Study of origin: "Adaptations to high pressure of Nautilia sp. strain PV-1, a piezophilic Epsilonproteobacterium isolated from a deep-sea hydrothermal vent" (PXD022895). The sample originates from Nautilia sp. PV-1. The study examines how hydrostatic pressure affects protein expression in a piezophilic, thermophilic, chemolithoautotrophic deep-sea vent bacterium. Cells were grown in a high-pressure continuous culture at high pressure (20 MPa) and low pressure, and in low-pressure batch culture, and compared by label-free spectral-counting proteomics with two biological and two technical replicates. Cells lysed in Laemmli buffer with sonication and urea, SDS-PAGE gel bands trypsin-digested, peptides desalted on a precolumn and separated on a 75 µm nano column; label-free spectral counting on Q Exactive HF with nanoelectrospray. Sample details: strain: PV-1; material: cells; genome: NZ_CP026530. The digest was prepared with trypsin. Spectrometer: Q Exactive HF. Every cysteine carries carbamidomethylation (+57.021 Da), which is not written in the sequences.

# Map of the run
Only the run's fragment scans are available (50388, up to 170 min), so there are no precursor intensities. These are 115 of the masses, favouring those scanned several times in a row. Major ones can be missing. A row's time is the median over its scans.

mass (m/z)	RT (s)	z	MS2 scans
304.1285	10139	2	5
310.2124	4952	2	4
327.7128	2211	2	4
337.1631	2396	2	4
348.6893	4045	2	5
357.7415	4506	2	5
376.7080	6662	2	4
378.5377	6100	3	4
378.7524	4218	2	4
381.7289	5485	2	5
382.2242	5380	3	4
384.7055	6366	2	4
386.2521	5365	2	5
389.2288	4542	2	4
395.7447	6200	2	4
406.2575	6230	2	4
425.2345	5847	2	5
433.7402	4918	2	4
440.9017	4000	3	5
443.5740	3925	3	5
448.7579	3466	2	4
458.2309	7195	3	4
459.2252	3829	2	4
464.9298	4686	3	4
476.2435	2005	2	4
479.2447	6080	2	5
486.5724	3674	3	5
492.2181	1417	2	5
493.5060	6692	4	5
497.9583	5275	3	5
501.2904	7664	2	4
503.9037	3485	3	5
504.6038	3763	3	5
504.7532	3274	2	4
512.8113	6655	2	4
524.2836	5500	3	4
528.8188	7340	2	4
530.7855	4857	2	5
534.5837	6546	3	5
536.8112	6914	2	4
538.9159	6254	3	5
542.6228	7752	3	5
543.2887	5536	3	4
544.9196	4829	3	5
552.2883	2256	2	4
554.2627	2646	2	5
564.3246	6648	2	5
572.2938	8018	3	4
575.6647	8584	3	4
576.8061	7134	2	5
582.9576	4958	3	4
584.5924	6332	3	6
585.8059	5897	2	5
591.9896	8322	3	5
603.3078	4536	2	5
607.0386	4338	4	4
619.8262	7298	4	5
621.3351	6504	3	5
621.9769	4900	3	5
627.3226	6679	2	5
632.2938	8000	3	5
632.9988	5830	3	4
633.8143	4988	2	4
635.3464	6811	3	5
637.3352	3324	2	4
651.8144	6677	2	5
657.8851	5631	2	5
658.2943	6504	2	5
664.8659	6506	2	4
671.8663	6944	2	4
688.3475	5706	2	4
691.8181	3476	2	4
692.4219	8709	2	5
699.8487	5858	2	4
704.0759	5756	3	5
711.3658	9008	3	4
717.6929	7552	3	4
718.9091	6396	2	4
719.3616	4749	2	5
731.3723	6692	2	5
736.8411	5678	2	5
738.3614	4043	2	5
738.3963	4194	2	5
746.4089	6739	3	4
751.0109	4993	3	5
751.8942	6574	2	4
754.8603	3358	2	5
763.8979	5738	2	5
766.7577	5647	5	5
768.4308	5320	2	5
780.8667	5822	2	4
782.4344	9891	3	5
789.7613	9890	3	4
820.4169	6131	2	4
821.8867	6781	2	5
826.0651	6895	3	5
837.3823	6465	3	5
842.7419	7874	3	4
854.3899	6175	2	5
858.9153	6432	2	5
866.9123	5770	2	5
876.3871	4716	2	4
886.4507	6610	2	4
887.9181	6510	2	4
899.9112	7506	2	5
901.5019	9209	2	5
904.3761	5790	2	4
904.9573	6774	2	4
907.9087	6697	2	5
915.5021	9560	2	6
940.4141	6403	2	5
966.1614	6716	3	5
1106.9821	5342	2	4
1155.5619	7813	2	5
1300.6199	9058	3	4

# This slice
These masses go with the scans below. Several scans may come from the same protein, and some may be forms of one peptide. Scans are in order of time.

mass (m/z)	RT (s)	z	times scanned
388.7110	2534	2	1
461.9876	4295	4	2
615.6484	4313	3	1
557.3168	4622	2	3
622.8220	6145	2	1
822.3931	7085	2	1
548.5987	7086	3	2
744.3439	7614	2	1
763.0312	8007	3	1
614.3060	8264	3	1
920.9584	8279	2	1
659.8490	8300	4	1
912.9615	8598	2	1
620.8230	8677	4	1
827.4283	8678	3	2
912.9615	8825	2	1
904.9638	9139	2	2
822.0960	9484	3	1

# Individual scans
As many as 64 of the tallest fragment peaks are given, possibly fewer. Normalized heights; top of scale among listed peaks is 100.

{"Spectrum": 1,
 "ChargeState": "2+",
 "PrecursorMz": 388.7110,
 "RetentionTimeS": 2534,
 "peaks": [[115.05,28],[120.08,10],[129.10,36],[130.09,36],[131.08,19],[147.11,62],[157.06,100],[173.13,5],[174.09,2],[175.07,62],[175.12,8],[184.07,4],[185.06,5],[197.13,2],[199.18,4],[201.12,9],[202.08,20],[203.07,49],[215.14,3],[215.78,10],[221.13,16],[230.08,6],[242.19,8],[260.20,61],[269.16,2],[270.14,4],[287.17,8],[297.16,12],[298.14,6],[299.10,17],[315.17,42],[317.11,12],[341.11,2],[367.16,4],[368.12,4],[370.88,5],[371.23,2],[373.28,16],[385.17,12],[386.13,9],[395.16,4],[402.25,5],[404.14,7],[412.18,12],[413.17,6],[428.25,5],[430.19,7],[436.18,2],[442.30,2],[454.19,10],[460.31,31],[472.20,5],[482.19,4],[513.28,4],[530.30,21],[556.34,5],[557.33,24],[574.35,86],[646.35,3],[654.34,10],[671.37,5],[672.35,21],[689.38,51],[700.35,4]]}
Fragment annotation: [(147.11, "y1"), (260.20, "y2"), (373.28, "y3"), (460.31, "y4"), (574.35, "y5"), (689.38, "y6"), (203.07, "b2"), (317.11, "b3"), (404.14, "b4"), (129.10, "y1-H2O"), (130.09, "y1-NH3"), (242.19, "y2-H2O"), (442.30, "y4-H2O"), (556.34, "y5-H2O"), (557.33, "y5-NH3"), (671.37, "y6-H2O"), (672.35, "y6-NH3"), (185.06, "b2-H2O"), (299.10, "b3-H2O"), (386.13, "b4-H2O"), (175.07, "a2"), (173.13, "internal-SL-CO"), (174.09, "internal-NS-CO"), (184.07, "internal-NS-H2O"), (201.12, "internal-SL"), (202.08, "internal-NS"), (230.08, "internal-DN"), (297.16, "internal-NSL-H2O"), (315.17, "internal-NSL"), (428.25, "internal-NSLL"), (430.19, "internal-DNSL")]
Interpretation: SDNSLLK, confident, 99%
From: 5-methyltetrahydropteroyltriglutamate--homocysteine methyltransferase (metE, B9L8D5, Nautilia profundicola)

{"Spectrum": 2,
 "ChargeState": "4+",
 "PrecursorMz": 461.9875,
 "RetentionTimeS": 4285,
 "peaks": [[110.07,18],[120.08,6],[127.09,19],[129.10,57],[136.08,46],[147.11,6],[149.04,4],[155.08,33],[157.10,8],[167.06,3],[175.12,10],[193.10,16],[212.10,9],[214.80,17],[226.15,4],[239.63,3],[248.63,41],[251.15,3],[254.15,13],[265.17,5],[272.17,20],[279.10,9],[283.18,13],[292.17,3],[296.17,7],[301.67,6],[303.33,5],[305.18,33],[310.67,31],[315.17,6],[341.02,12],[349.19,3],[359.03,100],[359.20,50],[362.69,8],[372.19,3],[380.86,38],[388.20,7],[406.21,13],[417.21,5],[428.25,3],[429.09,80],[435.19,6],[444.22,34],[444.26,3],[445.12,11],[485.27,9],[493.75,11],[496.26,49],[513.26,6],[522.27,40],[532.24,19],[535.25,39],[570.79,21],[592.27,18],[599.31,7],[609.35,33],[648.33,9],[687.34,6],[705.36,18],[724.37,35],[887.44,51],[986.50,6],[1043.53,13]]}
Fragment annotation: [(175.12, "y1"), (272.17, "y2"), (359.20, "y3"), (496.26, "y4"), (248.63, "y4²⁺"), (609.35, "y5"), (305.18, "y5²⁺"), (724.37, "y6"), (362.69, "y6²⁺"), (887.44, "y7"), (444.22, "y7²⁺"), (986.50, "y8"), (493.75, "y8²⁺"), (1043.53, "y9"), (522.27, "y9²⁺"), (570.79, "y10²⁺"), (380.86, "y10³⁺"), (599.31, "y11²⁺"), (349.19, "b3"), (406.21, "b4"), (535.25, "b5"), (648.33, "b6"), (705.36, "b7"), (239.63, "y4-H2O²⁺"), (296.17, "y5-H2O²⁺"), (513.26, "y9-H2O²⁺"), (388.20, "b4-H2O"), (687.34, "b7-H2O"), (193.10, "a2"), (127.09, "internal-GP-CO"), (129.10, "internal-GV-CO"), (155.08, "internal-GP"), (157.10, "internal-GV"), (212.10, "internal-GPG"), (251.15, "internal-IH"), (254.15, "internal-PGV"), (279.10, "internal-YD"), (292.17, "internal-YK"), (315.17, "internal-KGE"), (417.21, "internal-PGVY"), (428.25, "internal-KGEI"), (435.19, "internal-GVYD"), (532.24, "internal-PGVYD"), (110.07, "immonium H"), (136.08, "immonium Y")]
Interpretation: GYKGEIGPGVYDIHSPR, confident, 99%
From: 5-methyltetrahydropteroyltriglutamate--homocysteine methyltransferase (metE, B9L8D5, Nautilia profundicola)

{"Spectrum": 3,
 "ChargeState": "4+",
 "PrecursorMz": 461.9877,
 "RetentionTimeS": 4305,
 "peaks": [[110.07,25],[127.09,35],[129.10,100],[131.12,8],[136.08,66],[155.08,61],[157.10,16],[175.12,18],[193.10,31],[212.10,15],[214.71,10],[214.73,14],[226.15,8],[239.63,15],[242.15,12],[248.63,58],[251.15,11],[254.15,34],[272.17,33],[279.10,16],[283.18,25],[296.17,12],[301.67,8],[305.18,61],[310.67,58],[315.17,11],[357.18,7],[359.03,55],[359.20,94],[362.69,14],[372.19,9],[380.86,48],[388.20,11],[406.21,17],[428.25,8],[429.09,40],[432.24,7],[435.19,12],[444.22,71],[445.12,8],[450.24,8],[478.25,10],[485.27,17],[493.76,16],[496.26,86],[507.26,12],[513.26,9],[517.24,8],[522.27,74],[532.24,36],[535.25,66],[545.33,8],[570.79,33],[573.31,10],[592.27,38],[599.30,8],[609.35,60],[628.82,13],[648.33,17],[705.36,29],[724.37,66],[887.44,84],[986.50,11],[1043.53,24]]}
The same precursor as scan 2 and at about the same time. The peaks in common include that scan's y7²⁺, y8, y8²⁺, y9, y9²⁺, y10²⁺, y10³⁺ and y11²⁺.
Fragment annotation: [(175.12, "y1"), (272.17, "y2"), (359.20, "y3"), (496.26, "y4"), (248.63, "y4²⁺"), (609.35, "y5"), (305.18, "y5²⁺"), (724.37, "y6"), (362.69, "y6²⁺"), (887.44, "y7"), (444.22, "y7²⁺"), (986.50, "y8"), (493.76, "y8²⁺"), (1043.53, "y9"), (522.27, "y9²⁺"), (570.79, "y10²⁺"), (380.86, "y10³⁺"), (599.30, "y11²⁺"), (406.21, "b4"), (535.25, "b5"), (648.33, "b6"), (705.36, "b7"), (478.25, "y4-H2O"), (239.63, "y4-H2O²⁺"), (296.17, "y5-H2O²⁺"), (513.26, "y9-H2O²⁺"), (388.20, "b4-H2O"), (517.24, "b5-H2O"), (193.10, "a2"), (507.26, "a5"), (127.09, "internal-GP-CO"), (129.10, "internal-GV-CO"), (155.08, "internal-GP"), (157.10, "internal-GV"), (212.10, "internal-GPG"), (251.15, "internal-IH"), (254.15, "internal-PGV"), (279.10, "internal-YD"), (315.17, "internal-KGE"), (357.18, "internal-GEIG"), (428.25, "internal-KGEI"), (435.19, "internal-GVYD"), (532.24, "internal-PGVYD"), (110.07, "immonium H"), (136.08, "immonium Y")]
Interpretation: GYKGEIGPGVYDIHSPR, confident, 99%
From: 5-methyltetrahydropteroyltriglutamate--homocysteine methyltransferase (metE, B9L8D5, Nautilia profundicola)

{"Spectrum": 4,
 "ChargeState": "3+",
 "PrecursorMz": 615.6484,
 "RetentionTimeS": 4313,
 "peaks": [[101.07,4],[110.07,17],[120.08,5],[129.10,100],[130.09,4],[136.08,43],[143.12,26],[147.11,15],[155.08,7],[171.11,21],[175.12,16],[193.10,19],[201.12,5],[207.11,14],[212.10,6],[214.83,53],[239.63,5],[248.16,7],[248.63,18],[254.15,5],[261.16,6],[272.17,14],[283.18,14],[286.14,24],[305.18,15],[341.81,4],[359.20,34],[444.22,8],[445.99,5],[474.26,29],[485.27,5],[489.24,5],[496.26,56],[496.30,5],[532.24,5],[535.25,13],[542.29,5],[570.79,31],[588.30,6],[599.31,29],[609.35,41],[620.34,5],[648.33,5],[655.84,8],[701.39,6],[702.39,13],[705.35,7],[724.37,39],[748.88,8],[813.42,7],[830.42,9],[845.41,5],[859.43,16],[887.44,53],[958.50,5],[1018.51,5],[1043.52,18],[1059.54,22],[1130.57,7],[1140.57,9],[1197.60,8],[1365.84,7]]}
The same neutral mass as scan 3, in a different charge state and at about the same time. Shared peaks include scan 3's y5, y5²⁺, y6, y7, y7²⁺, y9, y10²⁺ and y11²⁺.
Fragment annotation: [(175.12, "y1"), (272.17, "y2"), (359.20, "y3"), (496.26, "y4"), (248.63, "y4²⁺"), (609.35, "y5"), (305.18, "y5²⁺"), (724.37, "y6"), (887.44, "y7"), (444.22, "y7²⁺"), (1043.52, "y9"), (1140.57, "y10"), (570.79, "y10²⁺"), (1197.60, "y11"), (599.31, "y11²⁺"), (655.84, "y12²⁺"), (748.88, "y14²⁺"), (542.29, "y15³⁺"), (535.25, "b5"), (648.33, "b6"), (705.35, "b7"), (859.43, "b9"), (958.50, "b10"), (239.63, "y4-H2O²⁺"), (193.10, "a2"), (620.34, "a6"), (155.08, "internal-GP"), (212.10, "internal-GPG"), (254.15, "internal-PGV"), (110.07, "immonium H"), (136.08, "immonium Y")]
Interpretation: GYKGEIGPGVYDIHSPR, confident, 99%
From: 5-methyltetrahydropteroyltriglutamate--homocysteine methyltransferase (metE, B9L8D5, Nautilia profundicola)
Probable co-eluting peptide: VADLELNPETK/2 at m/z 614.82, with y1 147.11, b2 171.11, y2 248.16, b3 286.14, y4 474.26, y5 588.30, y6 701.39, y7 830.42

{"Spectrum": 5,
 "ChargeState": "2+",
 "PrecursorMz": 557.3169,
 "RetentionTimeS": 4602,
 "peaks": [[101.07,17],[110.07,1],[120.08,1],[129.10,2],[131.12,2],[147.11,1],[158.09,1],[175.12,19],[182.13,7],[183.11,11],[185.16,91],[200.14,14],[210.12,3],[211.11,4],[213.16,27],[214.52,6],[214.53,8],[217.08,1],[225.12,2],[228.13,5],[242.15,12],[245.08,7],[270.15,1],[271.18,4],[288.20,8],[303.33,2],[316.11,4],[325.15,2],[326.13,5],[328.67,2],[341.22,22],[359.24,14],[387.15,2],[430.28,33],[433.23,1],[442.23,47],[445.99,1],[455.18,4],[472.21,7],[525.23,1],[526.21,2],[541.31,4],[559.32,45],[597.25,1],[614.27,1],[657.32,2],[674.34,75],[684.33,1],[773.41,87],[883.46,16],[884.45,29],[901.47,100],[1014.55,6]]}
Fragment annotation: [(175.12, "y1"), (288.20, "y2"), (359.24, "y3"), (430.28, "y4"), (559.32, "y5"), (674.34, "y6"), (773.41, "y7"), (901.47, "y8"), (1014.55, "y9"), (213.16, "b2"), (341.22, "b3"), (158.09, "y1-NH3"), (271.18, "y2-NH3"), (541.31, "y5-H2O"), (657.32, "y6-NH3"), (328.67, "y6-H2O²⁺"), (883.46, "y8-H2O"), (884.45, "y8-NH3"), (442.23, "y8-H2O²⁺"), (185.16, "a2"), (200.14, "internal-QV-CO"), (217.08, "internal-DE-CO"), (228.13, "internal-QV"), (242.15, "internal-IQ"), (245.08, "internal-DE"), (316.11, "internal-DEA"), (387.15, "internal-DEAA"), (101.07, "immonium Q")]
Interpretation: VIQVDEAALR, confident, 99%
From: 5-methyltetrahydropteroyltriglutamate--homocysteine methyltransferase (metE, B9L8D5, Nautilia profundicola)

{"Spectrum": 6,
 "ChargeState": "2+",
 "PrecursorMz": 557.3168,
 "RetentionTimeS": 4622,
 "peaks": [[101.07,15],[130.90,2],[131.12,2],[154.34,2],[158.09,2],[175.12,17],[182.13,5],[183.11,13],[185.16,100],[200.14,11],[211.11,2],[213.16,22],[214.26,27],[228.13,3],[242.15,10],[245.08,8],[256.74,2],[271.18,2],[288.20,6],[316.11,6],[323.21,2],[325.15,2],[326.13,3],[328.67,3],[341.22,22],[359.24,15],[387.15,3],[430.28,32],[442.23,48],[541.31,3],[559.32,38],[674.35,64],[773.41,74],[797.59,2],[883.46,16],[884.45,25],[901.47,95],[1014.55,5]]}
The same precursor as scan 5 and at about the same time. Shared peaks include scan 5's y2, y3, y4, y5, y6, y7, y8 and y9.
Fragment annotation: [(175.12, "y1"), (288.20, "y2"), (359.24, "y3"), (430.28, "y4"), (559.32, "y5"), (674.35, "y6"), (773.41, "y7"), (901.47, "y8"), (1014.55, "y9"), (213.16, "b2"), (341.22, "b3"), (158.09, "y1-NH3"), (271.18, "y2-NH3"), (541.31, "y5-H2O"), (328.67, "y6-H2O²⁺"), (883.46, "y8-H2O"), (884.45, "y8-NH3"), (442.23, "y8-H2O²⁺"), (323.21, "b3-H2O"), (185.16, "a2"), (200.14, "internal-QV-CO"), (228.13, "internal-QV"), (242.15, "internal-IQ"), (245.08, "internal-DE"), (316.11, "internal-DEA"), (387.15, "internal-DEAA"), (101.07, "immonium Q")]
Interpretation: VIQVDEAALR, confident, 99%
From: 5-methyltetrahydropteroyltriglutamate--homocysteine methyltransferase (metE, B9L8D5, Nautilia profundicola)

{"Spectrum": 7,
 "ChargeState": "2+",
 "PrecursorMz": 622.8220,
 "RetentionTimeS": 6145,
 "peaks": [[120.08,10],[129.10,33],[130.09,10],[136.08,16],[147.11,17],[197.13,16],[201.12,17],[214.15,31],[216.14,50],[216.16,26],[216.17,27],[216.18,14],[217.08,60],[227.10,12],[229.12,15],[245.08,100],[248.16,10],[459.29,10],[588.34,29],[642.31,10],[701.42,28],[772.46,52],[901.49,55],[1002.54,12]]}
Fragment annotation: [(147.11, "y1"), (459.29, "y5"), (588.34, "y6"), (701.42, "y7"), (772.46, "y8"), (901.49, "y9"), (245.08, "b2"), (129.10, "y1-H2O"), (130.09, "y1-NH3"), (217.08, "a2"), (201.12, "internal-EV-CO"), (229.12, "internal-EV")]
Interpretation: DEVEALEAAGIK, confident, 99%
From: 5-methyltetrahydropteroyltriglutamate--homocysteine methyltransferase (metE, B9L8D5, Nautilia profundicola)

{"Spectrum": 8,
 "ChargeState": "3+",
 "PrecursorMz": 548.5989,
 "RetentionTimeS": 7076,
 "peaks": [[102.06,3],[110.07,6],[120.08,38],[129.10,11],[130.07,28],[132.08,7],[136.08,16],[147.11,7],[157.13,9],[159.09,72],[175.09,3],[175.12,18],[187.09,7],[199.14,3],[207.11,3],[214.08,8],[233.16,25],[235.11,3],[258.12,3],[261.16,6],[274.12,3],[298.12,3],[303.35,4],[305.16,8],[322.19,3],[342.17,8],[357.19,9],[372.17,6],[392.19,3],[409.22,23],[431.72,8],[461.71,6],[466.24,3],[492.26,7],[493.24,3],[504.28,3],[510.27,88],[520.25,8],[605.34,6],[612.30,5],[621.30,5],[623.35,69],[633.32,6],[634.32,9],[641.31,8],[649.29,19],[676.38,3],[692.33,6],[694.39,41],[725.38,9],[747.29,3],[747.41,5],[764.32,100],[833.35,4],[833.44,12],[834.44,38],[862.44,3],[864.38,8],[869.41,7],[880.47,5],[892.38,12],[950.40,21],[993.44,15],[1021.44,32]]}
Fragment annotation: [(175.12, "y1"), (322.19, "y2"), (409.22, "y3"), (510.27, "y4"), (623.35, "y5"), (694.39, "y6"), (880.47, "y7"), (357.19, "b3"), (520.25, "b4"), (649.29, "b5"), (764.32, "b6"), (950.40, "b7"), (1021.44, "b8"), (305.16, "y2-NH3"), (392.19, "y3-NH3"), (492.26, "y4-H2O"), (493.24, "y4-NH3"), (605.34, "y5-H2O"), (676.38, "y6-H2O"), (747.29, "b6-NH3"), (621.30, "a5"), (993.44, "a8"), (207.11, "internal-SF-CO"), (235.11, "internal-SF"), (258.12, "internal-WA"), (102.06, "immonium E"), (120.08, "immonium F"), (136.08, "immonium Y"), (159.09, "immonium W")]
Interpretation: RAEYEDWAITSFR, confident, 99%
From: 5-methyltetrahydropteroyltriglutamate--homocysteine methyltransferase (metE, B9L8D5, Nautilia profundicola)

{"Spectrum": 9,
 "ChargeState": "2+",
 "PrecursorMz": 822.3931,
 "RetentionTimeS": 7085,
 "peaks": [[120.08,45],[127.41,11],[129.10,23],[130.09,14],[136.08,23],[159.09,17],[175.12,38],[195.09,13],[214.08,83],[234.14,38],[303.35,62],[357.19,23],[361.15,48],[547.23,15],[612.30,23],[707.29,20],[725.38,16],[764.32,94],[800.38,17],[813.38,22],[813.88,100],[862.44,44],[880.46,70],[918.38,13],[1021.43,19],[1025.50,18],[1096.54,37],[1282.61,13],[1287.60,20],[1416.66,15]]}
Same neutral mass as scan 8, in a different charge state and at about the same time. Shared peaks include that scan's b3, b6, b8, y1 and y7.
Fragment annotation: [(175.12, "y1"), (880.46, "y7"), (1287.60, "y10"), (1416.66, "y11"), (357.19, "b3"), (764.32, "b6"), (1021.43, "b8"), (813.38, "precursor-H2O²⁺"), (813.88, "precursor-NH3²⁺"), (120.08, "immonium F"), (136.08, "immonium Y"), (159.09, "immonium W")]
Interpretation: RAEYEDWAITSFR, probable, 90%
From: 5-methyltetrahydropteroyltriglutamate--homocysteine methyltransferase (metE, B9L8D5, Nautilia profundicola)

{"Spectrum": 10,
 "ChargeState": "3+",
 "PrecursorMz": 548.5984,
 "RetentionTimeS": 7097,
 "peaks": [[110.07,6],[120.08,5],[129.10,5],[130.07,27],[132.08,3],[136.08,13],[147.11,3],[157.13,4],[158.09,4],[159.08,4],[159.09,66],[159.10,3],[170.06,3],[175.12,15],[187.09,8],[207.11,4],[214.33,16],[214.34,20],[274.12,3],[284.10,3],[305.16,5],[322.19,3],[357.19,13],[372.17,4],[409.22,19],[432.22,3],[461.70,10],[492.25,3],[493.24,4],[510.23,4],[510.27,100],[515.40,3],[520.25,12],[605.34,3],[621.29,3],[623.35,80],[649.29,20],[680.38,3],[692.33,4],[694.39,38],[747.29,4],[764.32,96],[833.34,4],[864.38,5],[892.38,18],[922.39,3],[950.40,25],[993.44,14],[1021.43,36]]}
Same precursor as scan 8 and at about the same time. Shared peaks include that scan's b7, b8, y1, y2, y3, y4, y5 and y6.
Fragment annotation: [(175.12, "y1"), (322.19, "y2"), (409.22, "y3"), (510.27, "y4"), (623.35, "y5"), (694.39, "y6"), (357.19, "b3"), (520.25, "b4"), (649.29, "b5"), (764.32, "b6"), (950.40, "b7"), (1021.43, "b8"), (158.09, "y1-NH3"), (305.16, "y2-NH3"), (492.25, "y4-H2O"), (493.24, "y4-NH3"), (605.34, "y5-H2O"), (432.22, "y7-NH3²⁺"), (747.29, "b6-NH3"), (621.29, "a5"), (993.44, "a8"), (120.08, "immonium F"), (136.08, "immonium Y"), (159.09, "immonium W")]
Interpretation: RAEYEDWAITSFR, confident, 99%
From: 5-methyltetrahydropteroyltriglutamate--homocysteine methyltransferase (metE, B9L8D5, Nautilia profundicola)

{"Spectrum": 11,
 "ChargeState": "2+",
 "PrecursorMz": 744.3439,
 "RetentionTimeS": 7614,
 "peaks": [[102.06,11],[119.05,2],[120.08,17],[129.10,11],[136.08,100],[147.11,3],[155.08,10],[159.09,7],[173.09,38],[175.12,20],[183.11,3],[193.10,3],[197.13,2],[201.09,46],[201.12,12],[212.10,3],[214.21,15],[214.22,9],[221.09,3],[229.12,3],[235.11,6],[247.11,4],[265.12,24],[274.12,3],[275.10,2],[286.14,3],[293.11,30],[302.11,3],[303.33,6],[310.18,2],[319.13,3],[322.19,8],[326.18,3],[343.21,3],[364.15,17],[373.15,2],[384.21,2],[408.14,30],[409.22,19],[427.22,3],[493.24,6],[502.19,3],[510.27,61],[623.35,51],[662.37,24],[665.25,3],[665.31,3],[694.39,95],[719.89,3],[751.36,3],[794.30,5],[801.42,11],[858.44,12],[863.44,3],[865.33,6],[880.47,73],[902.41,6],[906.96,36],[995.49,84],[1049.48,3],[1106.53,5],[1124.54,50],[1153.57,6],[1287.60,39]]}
Relative to scan 9, the neutral mass is about 156.10 Da lighter. The peaks in common include that scan's y1, y7 and y10. Shifted by that mass: that scan's b3 to 201.09 (b2 here), b8 to 865.33 (b7 here).
Fragment annotation: [(175.12, "y1"), (322.19, "y2"), (409.22, "y3"), (510.27, "y4"), (623.35, "y5"), (694.39, "y6"), (880.47, "y7"), (995.49, "y8"), (1124.54, "y9"), (1287.60, "y10"), (201.09, "b2"), (364.15, "b3"), (794.30, "b6"), (865.33, "b7"), (493.24, "y4-NH3"), (863.44, "y7-NH3"), (1106.53, "y9-H2O"), (173.09, "a2"), (235.11, "internal-SF"), (265.12, "internal-EY-CO"), (274.12, "internal-DW-CO"), (275.10, "internal-EY-H2O"), (293.11, "internal-EY"), (302.11, "internal-DW"), (373.15, "internal-DWA"), (408.14, "internal-YED"), (502.19, "internal-EDWA"), (102.06, "immonium E"), (120.08, "immonium F"), (136.08, "immonium Y"), (159.09, "immonium W")]
Interpretation: AEYEDWAITSFR, confident, 99%
From: 5-methyltetrahydropteroyltriglutamate--homocysteine methyltransferase (metE, B9L8D5, Nautilia profundicola)

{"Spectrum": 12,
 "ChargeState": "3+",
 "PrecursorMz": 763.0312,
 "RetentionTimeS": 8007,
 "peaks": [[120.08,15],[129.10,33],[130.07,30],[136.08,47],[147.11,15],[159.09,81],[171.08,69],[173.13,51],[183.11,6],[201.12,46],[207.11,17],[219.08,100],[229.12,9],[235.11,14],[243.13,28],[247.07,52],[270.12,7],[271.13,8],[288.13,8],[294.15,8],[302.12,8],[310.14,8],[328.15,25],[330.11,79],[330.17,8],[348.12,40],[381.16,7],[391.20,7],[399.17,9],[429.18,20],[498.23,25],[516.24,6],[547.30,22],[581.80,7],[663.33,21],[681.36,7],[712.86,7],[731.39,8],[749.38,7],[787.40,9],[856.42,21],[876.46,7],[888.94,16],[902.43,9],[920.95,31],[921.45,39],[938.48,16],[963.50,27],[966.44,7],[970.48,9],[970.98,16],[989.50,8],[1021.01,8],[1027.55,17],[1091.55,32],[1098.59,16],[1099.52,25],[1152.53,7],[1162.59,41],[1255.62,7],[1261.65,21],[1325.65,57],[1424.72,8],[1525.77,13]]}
Fragment annotation: [(147.11, "y1"), (294.15, "y2"), (391.20, "y3"), (547.30, "y4"), (876.46, "y7"), (963.50, "y8"), (1091.55, "y9"), (1162.59, "y10"), (581.80, "y10²⁺"), (1325.65, "y11"), (663.33, "y11²⁺"), (1424.72, "y12"), (712.86, "y12²⁺"), (1525.77, "y13"), (856.42, "y14²⁺"), (920.95, "y15²⁺"), (970.48, "y16²⁺"), (1021.01, "y17²⁺"), (247.07, "b2"), (348.12, "b3"), (129.10, "y1-H2O"), (1027.55, "y9-CH4SO"), (1098.59, "y10-CH4SO"), (1261.65, "y11-CH4SO"), (888.94, "y15-CH4SO²⁺"), (938.48, "y16-CH4SO²⁺"), (330.11, "b3-H2O"), (429.18, "b4-H2O"), (219.08, "a2"), (173.13, "internal-TV-CO"), (183.11, "internal-TV-H2O"), (201.12, "internal-TV"), (207.11, "internal-YA-CO"), (229.12, "internal-VE"), (235.11, "internal-YA"), (270.12, "internal-WT-H2O"), (288.13, "internal-WT"), (330.17, "internal-TVE"), (516.24, "internal-TVEW"), (136.08, "immonium Y"), (159.09, "immonium W"), (921.45, "y15²⁺ M+1"), (970.98, "y16²⁺ M+1")]
Interpretation: DMTVEWTVYAQSLTDRPM(+15.99)K, confident, 99%
From: 5-methyltetrahydropteroyltriglutamate--homocysteine methyltransferase (metE, B9L8D5, Nautilia profundicola)

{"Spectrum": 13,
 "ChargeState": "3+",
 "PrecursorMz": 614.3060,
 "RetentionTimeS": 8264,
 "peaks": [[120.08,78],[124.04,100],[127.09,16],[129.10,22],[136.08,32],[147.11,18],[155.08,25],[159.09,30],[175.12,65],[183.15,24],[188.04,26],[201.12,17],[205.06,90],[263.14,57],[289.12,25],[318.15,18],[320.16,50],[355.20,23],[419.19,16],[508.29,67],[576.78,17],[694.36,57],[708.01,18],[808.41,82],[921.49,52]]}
Fragment annotation: [(175.12, "y1"), (508.29, "y4"), (694.36, "y5"), (808.41, "y6"), (921.49, "y7"), (205.06, "b2"), (318.15, "b3"), (419.19, "b4"), (576.78, "y9-NH3²⁺"), (355.20, "b4-CH4SO"), (127.09, "internal-GP-CO"), (155.08, "internal-GP"), (201.12, "internal-VT"), (120.08, "immonium F"), (159.09, "immonium W")]
Interpretation: GM(+15.99)LTGPVTM(+15.99)LNWSFVR, confident, 99%
From: 5-methyltetrahydropteroyltriglutamate--homocysteine methyltransferase (metE, B9L8D5, Nautilia profundicola)

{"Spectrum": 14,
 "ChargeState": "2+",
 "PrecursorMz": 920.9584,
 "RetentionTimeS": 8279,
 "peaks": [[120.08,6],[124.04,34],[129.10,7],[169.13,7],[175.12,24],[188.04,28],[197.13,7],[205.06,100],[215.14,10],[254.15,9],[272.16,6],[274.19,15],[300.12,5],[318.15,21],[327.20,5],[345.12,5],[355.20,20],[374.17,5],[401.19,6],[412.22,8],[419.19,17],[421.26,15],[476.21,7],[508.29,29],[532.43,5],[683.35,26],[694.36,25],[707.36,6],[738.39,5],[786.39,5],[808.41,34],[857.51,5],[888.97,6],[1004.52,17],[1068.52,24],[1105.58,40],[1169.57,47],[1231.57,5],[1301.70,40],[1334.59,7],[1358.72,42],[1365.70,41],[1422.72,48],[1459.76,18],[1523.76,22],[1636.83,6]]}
Same neutral mass as scan 13, at another charge and at about the same time. The peaks in common include scan 13's b2, b3, b4, y1, y4, y5 and y6.
Fragment annotation: [(175.12, "y1"), (274.19, "y2"), (421.26, "y3"), (508.29, "y4"), (694.36, "y5"), (808.41, "y6"), (1068.52, "y8"), (1169.57, "y9"), (1365.70, "y11"), (683.35, "y11²⁺"), (1422.72, "y12"), (1523.76, "y13"), (1636.83, "y14"), (205.06, "b2"), (318.15, "b3"), (419.19, "b4"), (476.21, "b5"), (1004.52, "y8-CH4SO"), (1105.58, "y9-CH4SO"), (1301.70, "y11-CH4SO"), (1358.72, "y12-CH4SO"), (1459.76, "y13-CH4SO"), (254.15, "b3-CH4SO"), (355.20, "b4-CH4SO"), (401.19, "b4-H2O"), (412.22, "b5-CH4SO"), (169.13, "internal-PV-CO"), (197.13, "internal-PV"), (215.14, "internal-LT"), (272.16, "internal-LTG"), (120.08, "immonium F")]
Interpretation: GM(+15.99)LTGPVTM(+15.99)LNWSFVR, confident, 99%
From: 5-methyltetrahydropteroyltriglutamate--homocysteine methyltransferase (metE, B9L8D5, Nautilia profundicola)

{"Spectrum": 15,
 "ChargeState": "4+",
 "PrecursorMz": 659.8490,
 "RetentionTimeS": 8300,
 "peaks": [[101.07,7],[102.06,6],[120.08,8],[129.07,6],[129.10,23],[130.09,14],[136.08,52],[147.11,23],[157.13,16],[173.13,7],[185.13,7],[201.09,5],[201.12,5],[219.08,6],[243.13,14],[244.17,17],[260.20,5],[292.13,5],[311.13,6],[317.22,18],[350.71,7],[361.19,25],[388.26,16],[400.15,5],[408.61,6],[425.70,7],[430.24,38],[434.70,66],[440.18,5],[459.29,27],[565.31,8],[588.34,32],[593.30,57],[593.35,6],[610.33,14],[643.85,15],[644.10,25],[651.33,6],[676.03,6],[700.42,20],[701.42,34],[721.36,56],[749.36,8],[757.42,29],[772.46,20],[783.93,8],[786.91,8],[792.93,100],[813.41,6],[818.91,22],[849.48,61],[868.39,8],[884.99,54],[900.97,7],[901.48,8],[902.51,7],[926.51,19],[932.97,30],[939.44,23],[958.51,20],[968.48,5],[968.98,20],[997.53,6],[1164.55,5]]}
Against scan 7, the neutral mass is about 1391.74 Da heavier. Shared peaks include scan 7's y1, y5, y6, y7 and y8.
Fragment annotation: [(147.11, "y1"), (260.20, "y2"), (317.22, "y3"), (388.26, "y4"), (459.29, "y5"), (588.34, "y6"), (701.42, "y7"), (772.46, "y8"), (565.31, "y11²⁺"), (757.42, "y14²⁺"), (792.93, "y15²⁺"), (849.48, "y16²⁺"), (884.99, "y17²⁺"), (958.51, "y18²⁺"), (430.24, "b4"), (593.30, "b5"), (721.36, "b6"), (361.19, "b6²⁺"), (434.70, "b7²⁺"), (939.44, "b8"), (818.91, "b14²⁺"), (932.97, "b16²⁺"), (968.48, "b17²⁺"), (129.10, "y1-H2O"), (130.09, "y1-NH3"), (783.93, "y15-H2O²⁺"), (926.51, "y18-CH4SO²⁺"), (425.70, "b7-H2O²⁺"), (643.85, "precursor-CH4SO⁴⁺"), (129.07, "internal-AG"), (157.13, "internal-AI-CO"), (185.13, "internal-AI"), (201.09, "internal-EA"), (219.08, "internal-M(+15.99)A"), (243.13, "internal-LE"), (292.13, "internal-YQ"), (101.07, "immonium Q"), (102.06, "immonium E"), (136.08, "immonium Y"), (644.10, "precursor-CH4SO⁴⁺ M+1")]
Interpretation: RTTAYQM(+15.99)AIAIRDEVEALEAAGIK, confident, 99%
From: 5-methyltetrahydropteroyltriglutamate--homocysteine methyltransferase (metE, B9L8D5, Nautilia profundicola)

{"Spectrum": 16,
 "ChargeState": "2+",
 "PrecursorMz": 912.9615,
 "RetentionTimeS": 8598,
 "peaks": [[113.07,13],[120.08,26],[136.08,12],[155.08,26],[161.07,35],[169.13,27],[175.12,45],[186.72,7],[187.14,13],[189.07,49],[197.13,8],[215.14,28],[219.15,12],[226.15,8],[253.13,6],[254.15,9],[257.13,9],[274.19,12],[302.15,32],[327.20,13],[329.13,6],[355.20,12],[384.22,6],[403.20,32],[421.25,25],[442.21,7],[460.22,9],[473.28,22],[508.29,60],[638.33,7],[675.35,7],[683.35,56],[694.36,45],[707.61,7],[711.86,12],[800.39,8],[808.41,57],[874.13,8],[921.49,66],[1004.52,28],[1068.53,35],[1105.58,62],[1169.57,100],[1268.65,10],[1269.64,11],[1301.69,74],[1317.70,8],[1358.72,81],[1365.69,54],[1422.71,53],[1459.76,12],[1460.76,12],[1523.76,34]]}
Compared with scan 13, the neutral mass is about 15.99 Da lighter. Recurring here: scan 13's y1, y4, y5, y6 and y7. Moved by the same mass: scan 13's b3 to 302.15, b4 to 403.20.
Fragment annotation: [(175.12, "y1"), (274.19, "y2"), (421.25, "y3"), (508.29, "y4"), (694.36, "y5"), (808.41, "y6"), (921.49, "y7"), (1068.53, "y8"), (1169.57, "y9"), (1268.65, "y10"), (1365.69, "y11"), (683.35, "y11²⁺"), (1422.71, "y12"), (711.86, "y12²⁺"), (1523.76, "y13"), (189.07, "b2"), (302.15, "b3"), (403.20, "b4"), (460.22, "b5"), (1105.58, "y9-CH4SO"), (1301.69, "y11-CH4SO"), (1358.72, "y12-CH4SO"), (442.21, "b5-H2O"), (638.33, "b7-H2O"), (161.07, "a2"), (155.08, "internal-GP"), (169.13, "internal-PV-CO"), (187.14, "internal-LT-CO"), (197.13, "internal-PV"), (215.14, "internal-LT"), (254.15, "internal-GPV"), (355.20, "internal-TGPV"), (120.08, "immonium F"), (1269.64, "y10 M+1")]
Interpretation: GMLTGPVTM(+15.99)LNWSFVR, confident, 99%
From: 5-methyltetrahydropteroyltriglutamate--homocysteine methyltransferase (metE, B9L8D5, Nautilia profundicola)

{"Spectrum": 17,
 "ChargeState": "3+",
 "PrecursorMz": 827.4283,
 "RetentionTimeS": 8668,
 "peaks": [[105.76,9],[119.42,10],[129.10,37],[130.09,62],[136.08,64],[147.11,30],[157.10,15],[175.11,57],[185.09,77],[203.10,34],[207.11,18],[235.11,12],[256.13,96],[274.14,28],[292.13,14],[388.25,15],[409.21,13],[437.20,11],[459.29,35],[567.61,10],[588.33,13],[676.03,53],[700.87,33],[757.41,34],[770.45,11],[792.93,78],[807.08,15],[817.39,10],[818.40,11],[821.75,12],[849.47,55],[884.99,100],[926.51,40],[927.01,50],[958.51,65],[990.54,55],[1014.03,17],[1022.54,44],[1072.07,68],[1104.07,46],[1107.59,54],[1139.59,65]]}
Compared with scan 15, this peptide measures about 156.10 Da lighter. Shared peaks include that scan's y4, y5, y6, y14²⁺, y15²⁺, y16²⁺, y17²⁺ and y18²⁺. Shifted by that mass: scan 15's b4 to 274.14 (b3 here), b5 to 437.20 (b4 here).
Fragment annotation: [(147.11, "y1"), (388.25, "y4"), (459.29, "y5"), (588.33, "y6"), (700.87, "y13²⁺"), (757.41, "y14²⁺"), (792.93, "y15²⁺"), (849.47, "y16²⁺"), (884.99, "y17²⁺"), (958.51, "y18²⁺"), (1022.54, "y19²⁺"), (1104.07, "y20²⁺"), (1139.59, "y21²⁺"), (203.10, "b2"), (274.14, "b3"), (437.20, "b4"), (129.10, "y1-H2O"), (130.09, "y1-NH3"), (926.51, "y18-CH4SO²⁺"), (990.54, "y19-CH4SO²⁺"), (1014.03, "y19-NH3²⁺"), (1072.07, "y20-CH4SO²⁺"), (1107.59, "y21-CH4SO²⁺"), (185.09, "b2-H2O"), (256.13, "b3-H2O"), (175.11, "a2"), (409.21, "a4"), (821.75, "precursor-NH3³⁺"), (207.11, "internal-AY-CO"), (235.11, "internal-AY"), (292.13, "internal-YQ"), (136.08, "immonium Y"), (927.01, "y18-CH4SO²⁺ M+1")]
Interpretation: TTAYQM(+15.99)AIAIRDEVEALEAAGIK, confident, 99%
From: 5-methyltetrahydropteroyltriglutamate--homocysteine methyltransferase (metE, B9L8D5, Nautilia profundicola)

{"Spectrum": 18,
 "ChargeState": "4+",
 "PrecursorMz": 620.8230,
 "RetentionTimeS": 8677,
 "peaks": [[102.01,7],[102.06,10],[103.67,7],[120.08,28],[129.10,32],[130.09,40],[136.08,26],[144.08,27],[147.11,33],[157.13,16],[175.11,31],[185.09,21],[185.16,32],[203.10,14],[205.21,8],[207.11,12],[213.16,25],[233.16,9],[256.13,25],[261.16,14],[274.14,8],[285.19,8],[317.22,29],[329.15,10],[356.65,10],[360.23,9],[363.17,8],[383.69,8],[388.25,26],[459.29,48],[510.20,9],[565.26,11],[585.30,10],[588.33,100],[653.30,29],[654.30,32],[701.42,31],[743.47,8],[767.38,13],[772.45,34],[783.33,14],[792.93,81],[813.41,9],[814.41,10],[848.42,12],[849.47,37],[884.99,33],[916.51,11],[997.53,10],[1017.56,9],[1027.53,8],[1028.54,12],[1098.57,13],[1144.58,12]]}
Same neutral mass as scan 17, at another charge and at about the same time. The peaks in common include that scan's b3, y1, y4, y5, y6, y15²⁺, y16²⁺ and y17²⁺.
Fragment annotation: [(147.11, "y1"), (317.22, "y3"), (388.25, "y4"), (459.29, "y5"), (588.33, "y6"), (701.42, "y7"), (772.45, "y8"), (792.93, "y15²⁺"), (849.47, "y16²⁺"), (884.99, "y17²⁺"), (203.10, "b2"), (274.14, "b3"), (565.26, "b5"), (783.33, "b7"), (129.10, "y1-H2O"), (130.09, "y1-NH3"), (185.09, "b2-H2O"), (256.13, "b3-H2O"), (175.11, "a2"), (329.15, "internal-EAAG"), (363.17, "internal-AYQ"), (510.20, "internal-AYQM(+15.99)"), (102.06, "immonium E"), (136.08, "immonium Y")]
Interpretation: TTAYQM(+15.99)AIAIRDEVEALEAAGIK, confident, 99%
From: 5-methyltetrahydropteroyltriglutamate--homocysteine methyltransferase (metE, B9L8D5, Nautilia profundicola)

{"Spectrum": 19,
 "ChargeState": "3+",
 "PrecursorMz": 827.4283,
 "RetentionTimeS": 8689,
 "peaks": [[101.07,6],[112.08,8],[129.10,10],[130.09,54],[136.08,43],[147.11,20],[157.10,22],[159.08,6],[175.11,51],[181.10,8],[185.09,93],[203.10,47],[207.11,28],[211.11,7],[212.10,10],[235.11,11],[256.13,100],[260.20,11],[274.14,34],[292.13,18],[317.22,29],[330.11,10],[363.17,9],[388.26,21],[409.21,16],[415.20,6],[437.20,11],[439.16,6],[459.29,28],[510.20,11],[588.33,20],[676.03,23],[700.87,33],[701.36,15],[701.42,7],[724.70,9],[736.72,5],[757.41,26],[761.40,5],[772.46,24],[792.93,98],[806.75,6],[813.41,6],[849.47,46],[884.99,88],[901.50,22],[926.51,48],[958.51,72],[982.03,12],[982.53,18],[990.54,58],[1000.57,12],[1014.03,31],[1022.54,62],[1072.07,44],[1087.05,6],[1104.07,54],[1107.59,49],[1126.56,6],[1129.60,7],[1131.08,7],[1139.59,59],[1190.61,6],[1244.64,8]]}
Same precursor as scan 17 and at about the same time. The peaks in common include scan 17's y14²⁺, y15²⁺, y16²⁺, y17²⁺, y18²⁺, y19²⁺, y20²⁺ and y21²⁺.
Fragment annotation: [(147.11, "y1"), (260.20, "y2"), (317.22, "y3"), (388.26, "y4"), (459.29, "y5"), (588.33, "y6"), (701.42, "y7"), (772.46, "y8"), (901.50, "y9"), (1000.57, "y10"), (1129.60, "y11"), (1244.64, "y12"), (700.87, "y13²⁺"), (757.41, "y14²⁺"), (792.93, "y15²⁺"), (849.47, "y16²⁺"), (884.99, "y17²⁺"), (958.51, "y18²⁺"), (1022.54, "y19²⁺"), (1104.07, "y20²⁺"), (1139.59, "y21²⁺"), (203.10, "b2"), (274.14, "b3"), (437.20, "b4"), (129.10, "y1-H2O"), (130.09, "y1-NH3"), (926.51, "y18-CH4SO²⁺"), (990.54, "y19-CH4SO²⁺"), (1014.03, "y19-NH3²⁺"), (1072.07, "y20-CH4SO²⁺"), (1107.59, "y21-CH4SO²⁺"), (1131.08, "y21-NH3²⁺"), (185.09, "b2-H2O"), (256.13, "b3-H2O"), (175.11, "a2"), (409.21, "a4"), (207.11, "internal-AY-CO"), (235.11, "internal-AY"), (292.13, "internal-YQ"), (363.17, "internal-AYQ"), (439.16, "internal-YQM(+15.99)"), (510.20, "internal-AYQM(+15.99)"), (101.07, "immonium Q"), (136.08, "immonium Y")]
Interpretation: TTAYQM(+15.99)AIAIRDEVEALEAAGIK, confident, 99%
From: 5-methyltetrahydropteroyltriglutamate--homocysteine methyltransferase (metE, B9L8D5, Nautilia profundicola)

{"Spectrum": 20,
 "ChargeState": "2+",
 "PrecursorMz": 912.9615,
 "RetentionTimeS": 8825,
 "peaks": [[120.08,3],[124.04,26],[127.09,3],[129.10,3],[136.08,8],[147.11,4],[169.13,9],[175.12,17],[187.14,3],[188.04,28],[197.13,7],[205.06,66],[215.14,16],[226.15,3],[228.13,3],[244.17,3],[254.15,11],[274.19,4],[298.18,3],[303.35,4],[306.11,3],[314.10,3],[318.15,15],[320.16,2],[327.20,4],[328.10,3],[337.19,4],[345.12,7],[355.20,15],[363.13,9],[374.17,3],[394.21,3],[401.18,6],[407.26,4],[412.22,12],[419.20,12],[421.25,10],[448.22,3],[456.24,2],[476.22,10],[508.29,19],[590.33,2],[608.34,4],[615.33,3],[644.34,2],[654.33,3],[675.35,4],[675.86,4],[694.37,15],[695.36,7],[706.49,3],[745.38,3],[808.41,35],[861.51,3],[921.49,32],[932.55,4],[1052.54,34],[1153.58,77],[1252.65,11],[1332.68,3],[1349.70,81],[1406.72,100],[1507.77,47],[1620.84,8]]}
Same precursor as scan 16, but 4 min later. A modification may sit on another residue here, which would move the fragments between the two sites. The peaks in common include that scan's y1, y2, y3, y4, y5, y6 and y7.
Fragment annotation: [(175.12, "y1"), (274.19, "y2"), (421.25, "y3"), (508.29, "y4"), (694.37, "y5"), (808.41, "y6"), (921.49, "y7"), (1052.54, "y8"), (1153.58, "y9"), (1252.65, "y10"), (1349.70, "y11"), (675.35, "y11²⁺"), (1406.72, "y12"), (1507.77, "y13"), (1620.84, "y14"), (205.06, "b2"), (318.15, "b3"), (419.20, "b4"), (476.22, "b5"), (1332.68, "y11-NH3"), (745.38, "y13-H2O²⁺"), (254.15, "b3-CH4SO"), (355.20, "b4-CH4SO"), (401.18, "b4-H2O"), (412.22, "b5-CH4SO"), (608.34, "b7-CH4SO"), (654.33, "b7-H2O"), (448.22, "a5"), (169.13, "internal-PV-CO"), (187.14, "internal-LT-CO"), (197.13, "internal-PV"), (215.14, "internal-LT"), (228.13, "internal-LN"), (298.18, "internal-PVT"), (120.08, "immonium F"), (675.86, "y11²⁺ M+1")]
Interpretation: GM(+15.99)LTGPVTMLNWSFVR, confident, 99%
From: 5-methyltetrahydropteroyltriglutamate--homocysteine methyltransferase (metE, B9L8D5, Nautilia profundicola)

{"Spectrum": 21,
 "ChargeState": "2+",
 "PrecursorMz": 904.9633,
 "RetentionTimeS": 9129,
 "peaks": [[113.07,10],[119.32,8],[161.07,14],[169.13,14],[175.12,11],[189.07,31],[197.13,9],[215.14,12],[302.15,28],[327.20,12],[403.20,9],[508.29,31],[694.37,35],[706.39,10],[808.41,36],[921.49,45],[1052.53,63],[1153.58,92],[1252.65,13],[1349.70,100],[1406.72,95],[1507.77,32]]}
Relative to scan 16, this peptide measures about 16.00 Da lighter. Shared peaks include scan 16's b2, b3, b4, y1, y4, y5, y6 and y7. Moved by the same mass: scan 16's y8 to 1052.53, y9 to 1153.58, y10 to 1252.65, y11 to 1349.70, y12 to 1406.72.
Fragment annotation: [(175.12, "y1"), (508.29, "y4"), (694.37, "y5"), (808.41, "y6"), (921.49, "y7"), (1052.53, "y8"), (1153.58, "y9"), (1252.65, "y10"), (1349.70, "y11"), (1406.72, "y12"), (1507.77, "y13"), (189.07, "b2"), (302.15, "b3"), (403.20, "b4"), (161.07, "a2"), (169.13, "internal-PV-CO"), (197.13, "internal-PV"), (215.14, "internal-LT")]
Interpretation: GMLTGPVTMLNWSFVR, confident, 99%
From: 5-methyltetrahydropteroyltriglutamate--homocysteine methyltransferase (metE, B9L8D5, Nautilia profundicola)

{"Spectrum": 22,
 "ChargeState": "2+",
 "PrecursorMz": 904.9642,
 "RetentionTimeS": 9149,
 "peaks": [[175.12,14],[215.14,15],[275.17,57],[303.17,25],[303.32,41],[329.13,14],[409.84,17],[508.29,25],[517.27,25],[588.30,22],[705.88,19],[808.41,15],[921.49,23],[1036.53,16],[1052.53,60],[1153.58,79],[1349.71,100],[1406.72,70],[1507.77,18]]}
The same precursor as scan 21 and at about the same time. The peaks in common include that scan's y4, y6, y7, y8, y9, y11, y12 and y13.
Fragment annotation: [(175.12, "y1"), (508.29, "y4"), (808.41, "y6"), (921.49, "y7"), (1052.53, "y8"), (1153.58, "y9"), (1349.71, "y11"), (1406.72, "y12"), (1507.77, "y13"), (215.14, "internal-LT")]
Interpretation: GMLTGPVTMLNWSFVR, confident, 99%
From: 5-methyltetrahydropteroyltriglutamate--homocysteine methyltransferase (metE, B9L8D5, Nautilia profundicola)

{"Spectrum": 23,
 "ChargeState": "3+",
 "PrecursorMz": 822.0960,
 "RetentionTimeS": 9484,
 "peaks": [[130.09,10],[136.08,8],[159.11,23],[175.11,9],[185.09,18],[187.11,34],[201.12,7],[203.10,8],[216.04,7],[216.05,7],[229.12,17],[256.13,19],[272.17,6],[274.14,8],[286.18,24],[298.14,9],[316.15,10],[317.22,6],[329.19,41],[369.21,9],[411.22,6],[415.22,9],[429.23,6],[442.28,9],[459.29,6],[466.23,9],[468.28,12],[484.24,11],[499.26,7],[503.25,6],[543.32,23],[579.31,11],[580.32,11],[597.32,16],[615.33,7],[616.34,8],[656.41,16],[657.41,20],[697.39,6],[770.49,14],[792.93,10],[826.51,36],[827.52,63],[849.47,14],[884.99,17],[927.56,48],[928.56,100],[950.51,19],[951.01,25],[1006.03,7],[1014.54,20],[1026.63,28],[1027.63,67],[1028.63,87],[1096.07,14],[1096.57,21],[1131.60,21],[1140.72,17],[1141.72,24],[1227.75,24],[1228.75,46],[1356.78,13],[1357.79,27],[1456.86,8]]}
Compared with scan 18, the neutral mass is about 16.00 Da lighter. Recurring here: that scan's b2, b3, y3, y5, y15²⁺, y16²⁺ and y17²⁺.
Fragment annotation: [(317.22, "y3"), (159.11, "y3²⁺"), (459.29, "y5"), (792.93, "y15²⁺"), (849.47, "y16²⁺"), (884.99, "y17²⁺"), (950.51, "y18²⁺"), (1014.54, "y19²⁺"), (1096.07, "y20²⁺"), (1131.60, "y21²⁺"), (203.10, "b2"), (274.14, "b3"), (130.09, "y1-NH3"), (1006.03, "y19-NH3²⁺"), (185.09, "b2-H2O"), (256.13, "b3-H2O"), (175.11, "a2"), (136.08, "immonium Y"), (951.01, "y18²⁺ M+1"), (1096.57, "y20²⁺ M+1")]
Interpretation: TTAYQMAIAIRDEVEALEAAGIK, probable, 90%
From: 5-methyltetrahydropteroyltriglutamate--homocysteine methyltransferase (metE, B9L8D5, Nautilia profundicola)
Probable co-eluting peptide: SVVESLVTGLLTIGPR/2 at m/z 820.98, with b2 187.11, y2 272.17, b3 286.18, y3 329.19, b4 415.22, y4 442.28, y5 543.32, b6 615.33, y6 656.41, y8 826.51, y9 927.56, y10 1026.63

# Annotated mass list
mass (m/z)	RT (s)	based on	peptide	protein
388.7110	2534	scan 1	SDNSLLK	metE
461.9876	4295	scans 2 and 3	GYKGEIGPGVYDIHSPR	metE
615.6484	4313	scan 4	GYKGEIGPGVYDIHSPR	metE
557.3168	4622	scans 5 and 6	VIQVDEAALR	metE
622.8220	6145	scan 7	DEVEALEAAGIK	metE
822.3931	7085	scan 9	RAEYEDWAITSFR	metE
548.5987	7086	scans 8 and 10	RAEYEDWAITSFR	metE
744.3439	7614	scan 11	AEYEDWAITSFR	metE
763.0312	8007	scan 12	DMTVEWTVYAQSLTDRPM(+15.99)K	metE
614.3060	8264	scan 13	GM(+15.99)LTGPVTM(+15.99)LNWSFVR	metE
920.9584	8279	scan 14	GM(+15.99)LTGPVTM(+15.99)LNWSFVR	metE
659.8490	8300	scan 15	RTTAYQM(+15.99)AIAIRDEVEALEAAGIK	metE
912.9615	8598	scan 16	GMLTGPVTM(+15.99)LNWSFVR	metE
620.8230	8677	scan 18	TTAYQM(+15.99)AIAIRDEVEALEAAGIK	metE
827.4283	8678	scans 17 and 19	TTAYQM(+15.99)AIAIRDEVEALEAAGIK	metE
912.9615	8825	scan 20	GM(+15.99)LTGPVTMLNWSFVR	metE
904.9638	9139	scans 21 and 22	GMLTGPVTMLNWSFVR	metE
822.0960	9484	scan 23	TTAYQMAIAIRDEVEALEAAGIK	metE

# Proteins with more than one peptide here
- Scans 1, 2, 3, 4, 5, 6, 7, 8, 9, 10, 11, 12, 13, 14, 15, 16, 17, 18, 19, 20, 21, 22 and 23: 10 peptides of 5-methyltetrahydropteroyltriglutamate--homocysteine methyltransferase (metE, B9L8D5, Nautilia profundicola). These scans cover residues 527-561, 567-600, 610-622, 665-671 and 677-693 of its 751 residues.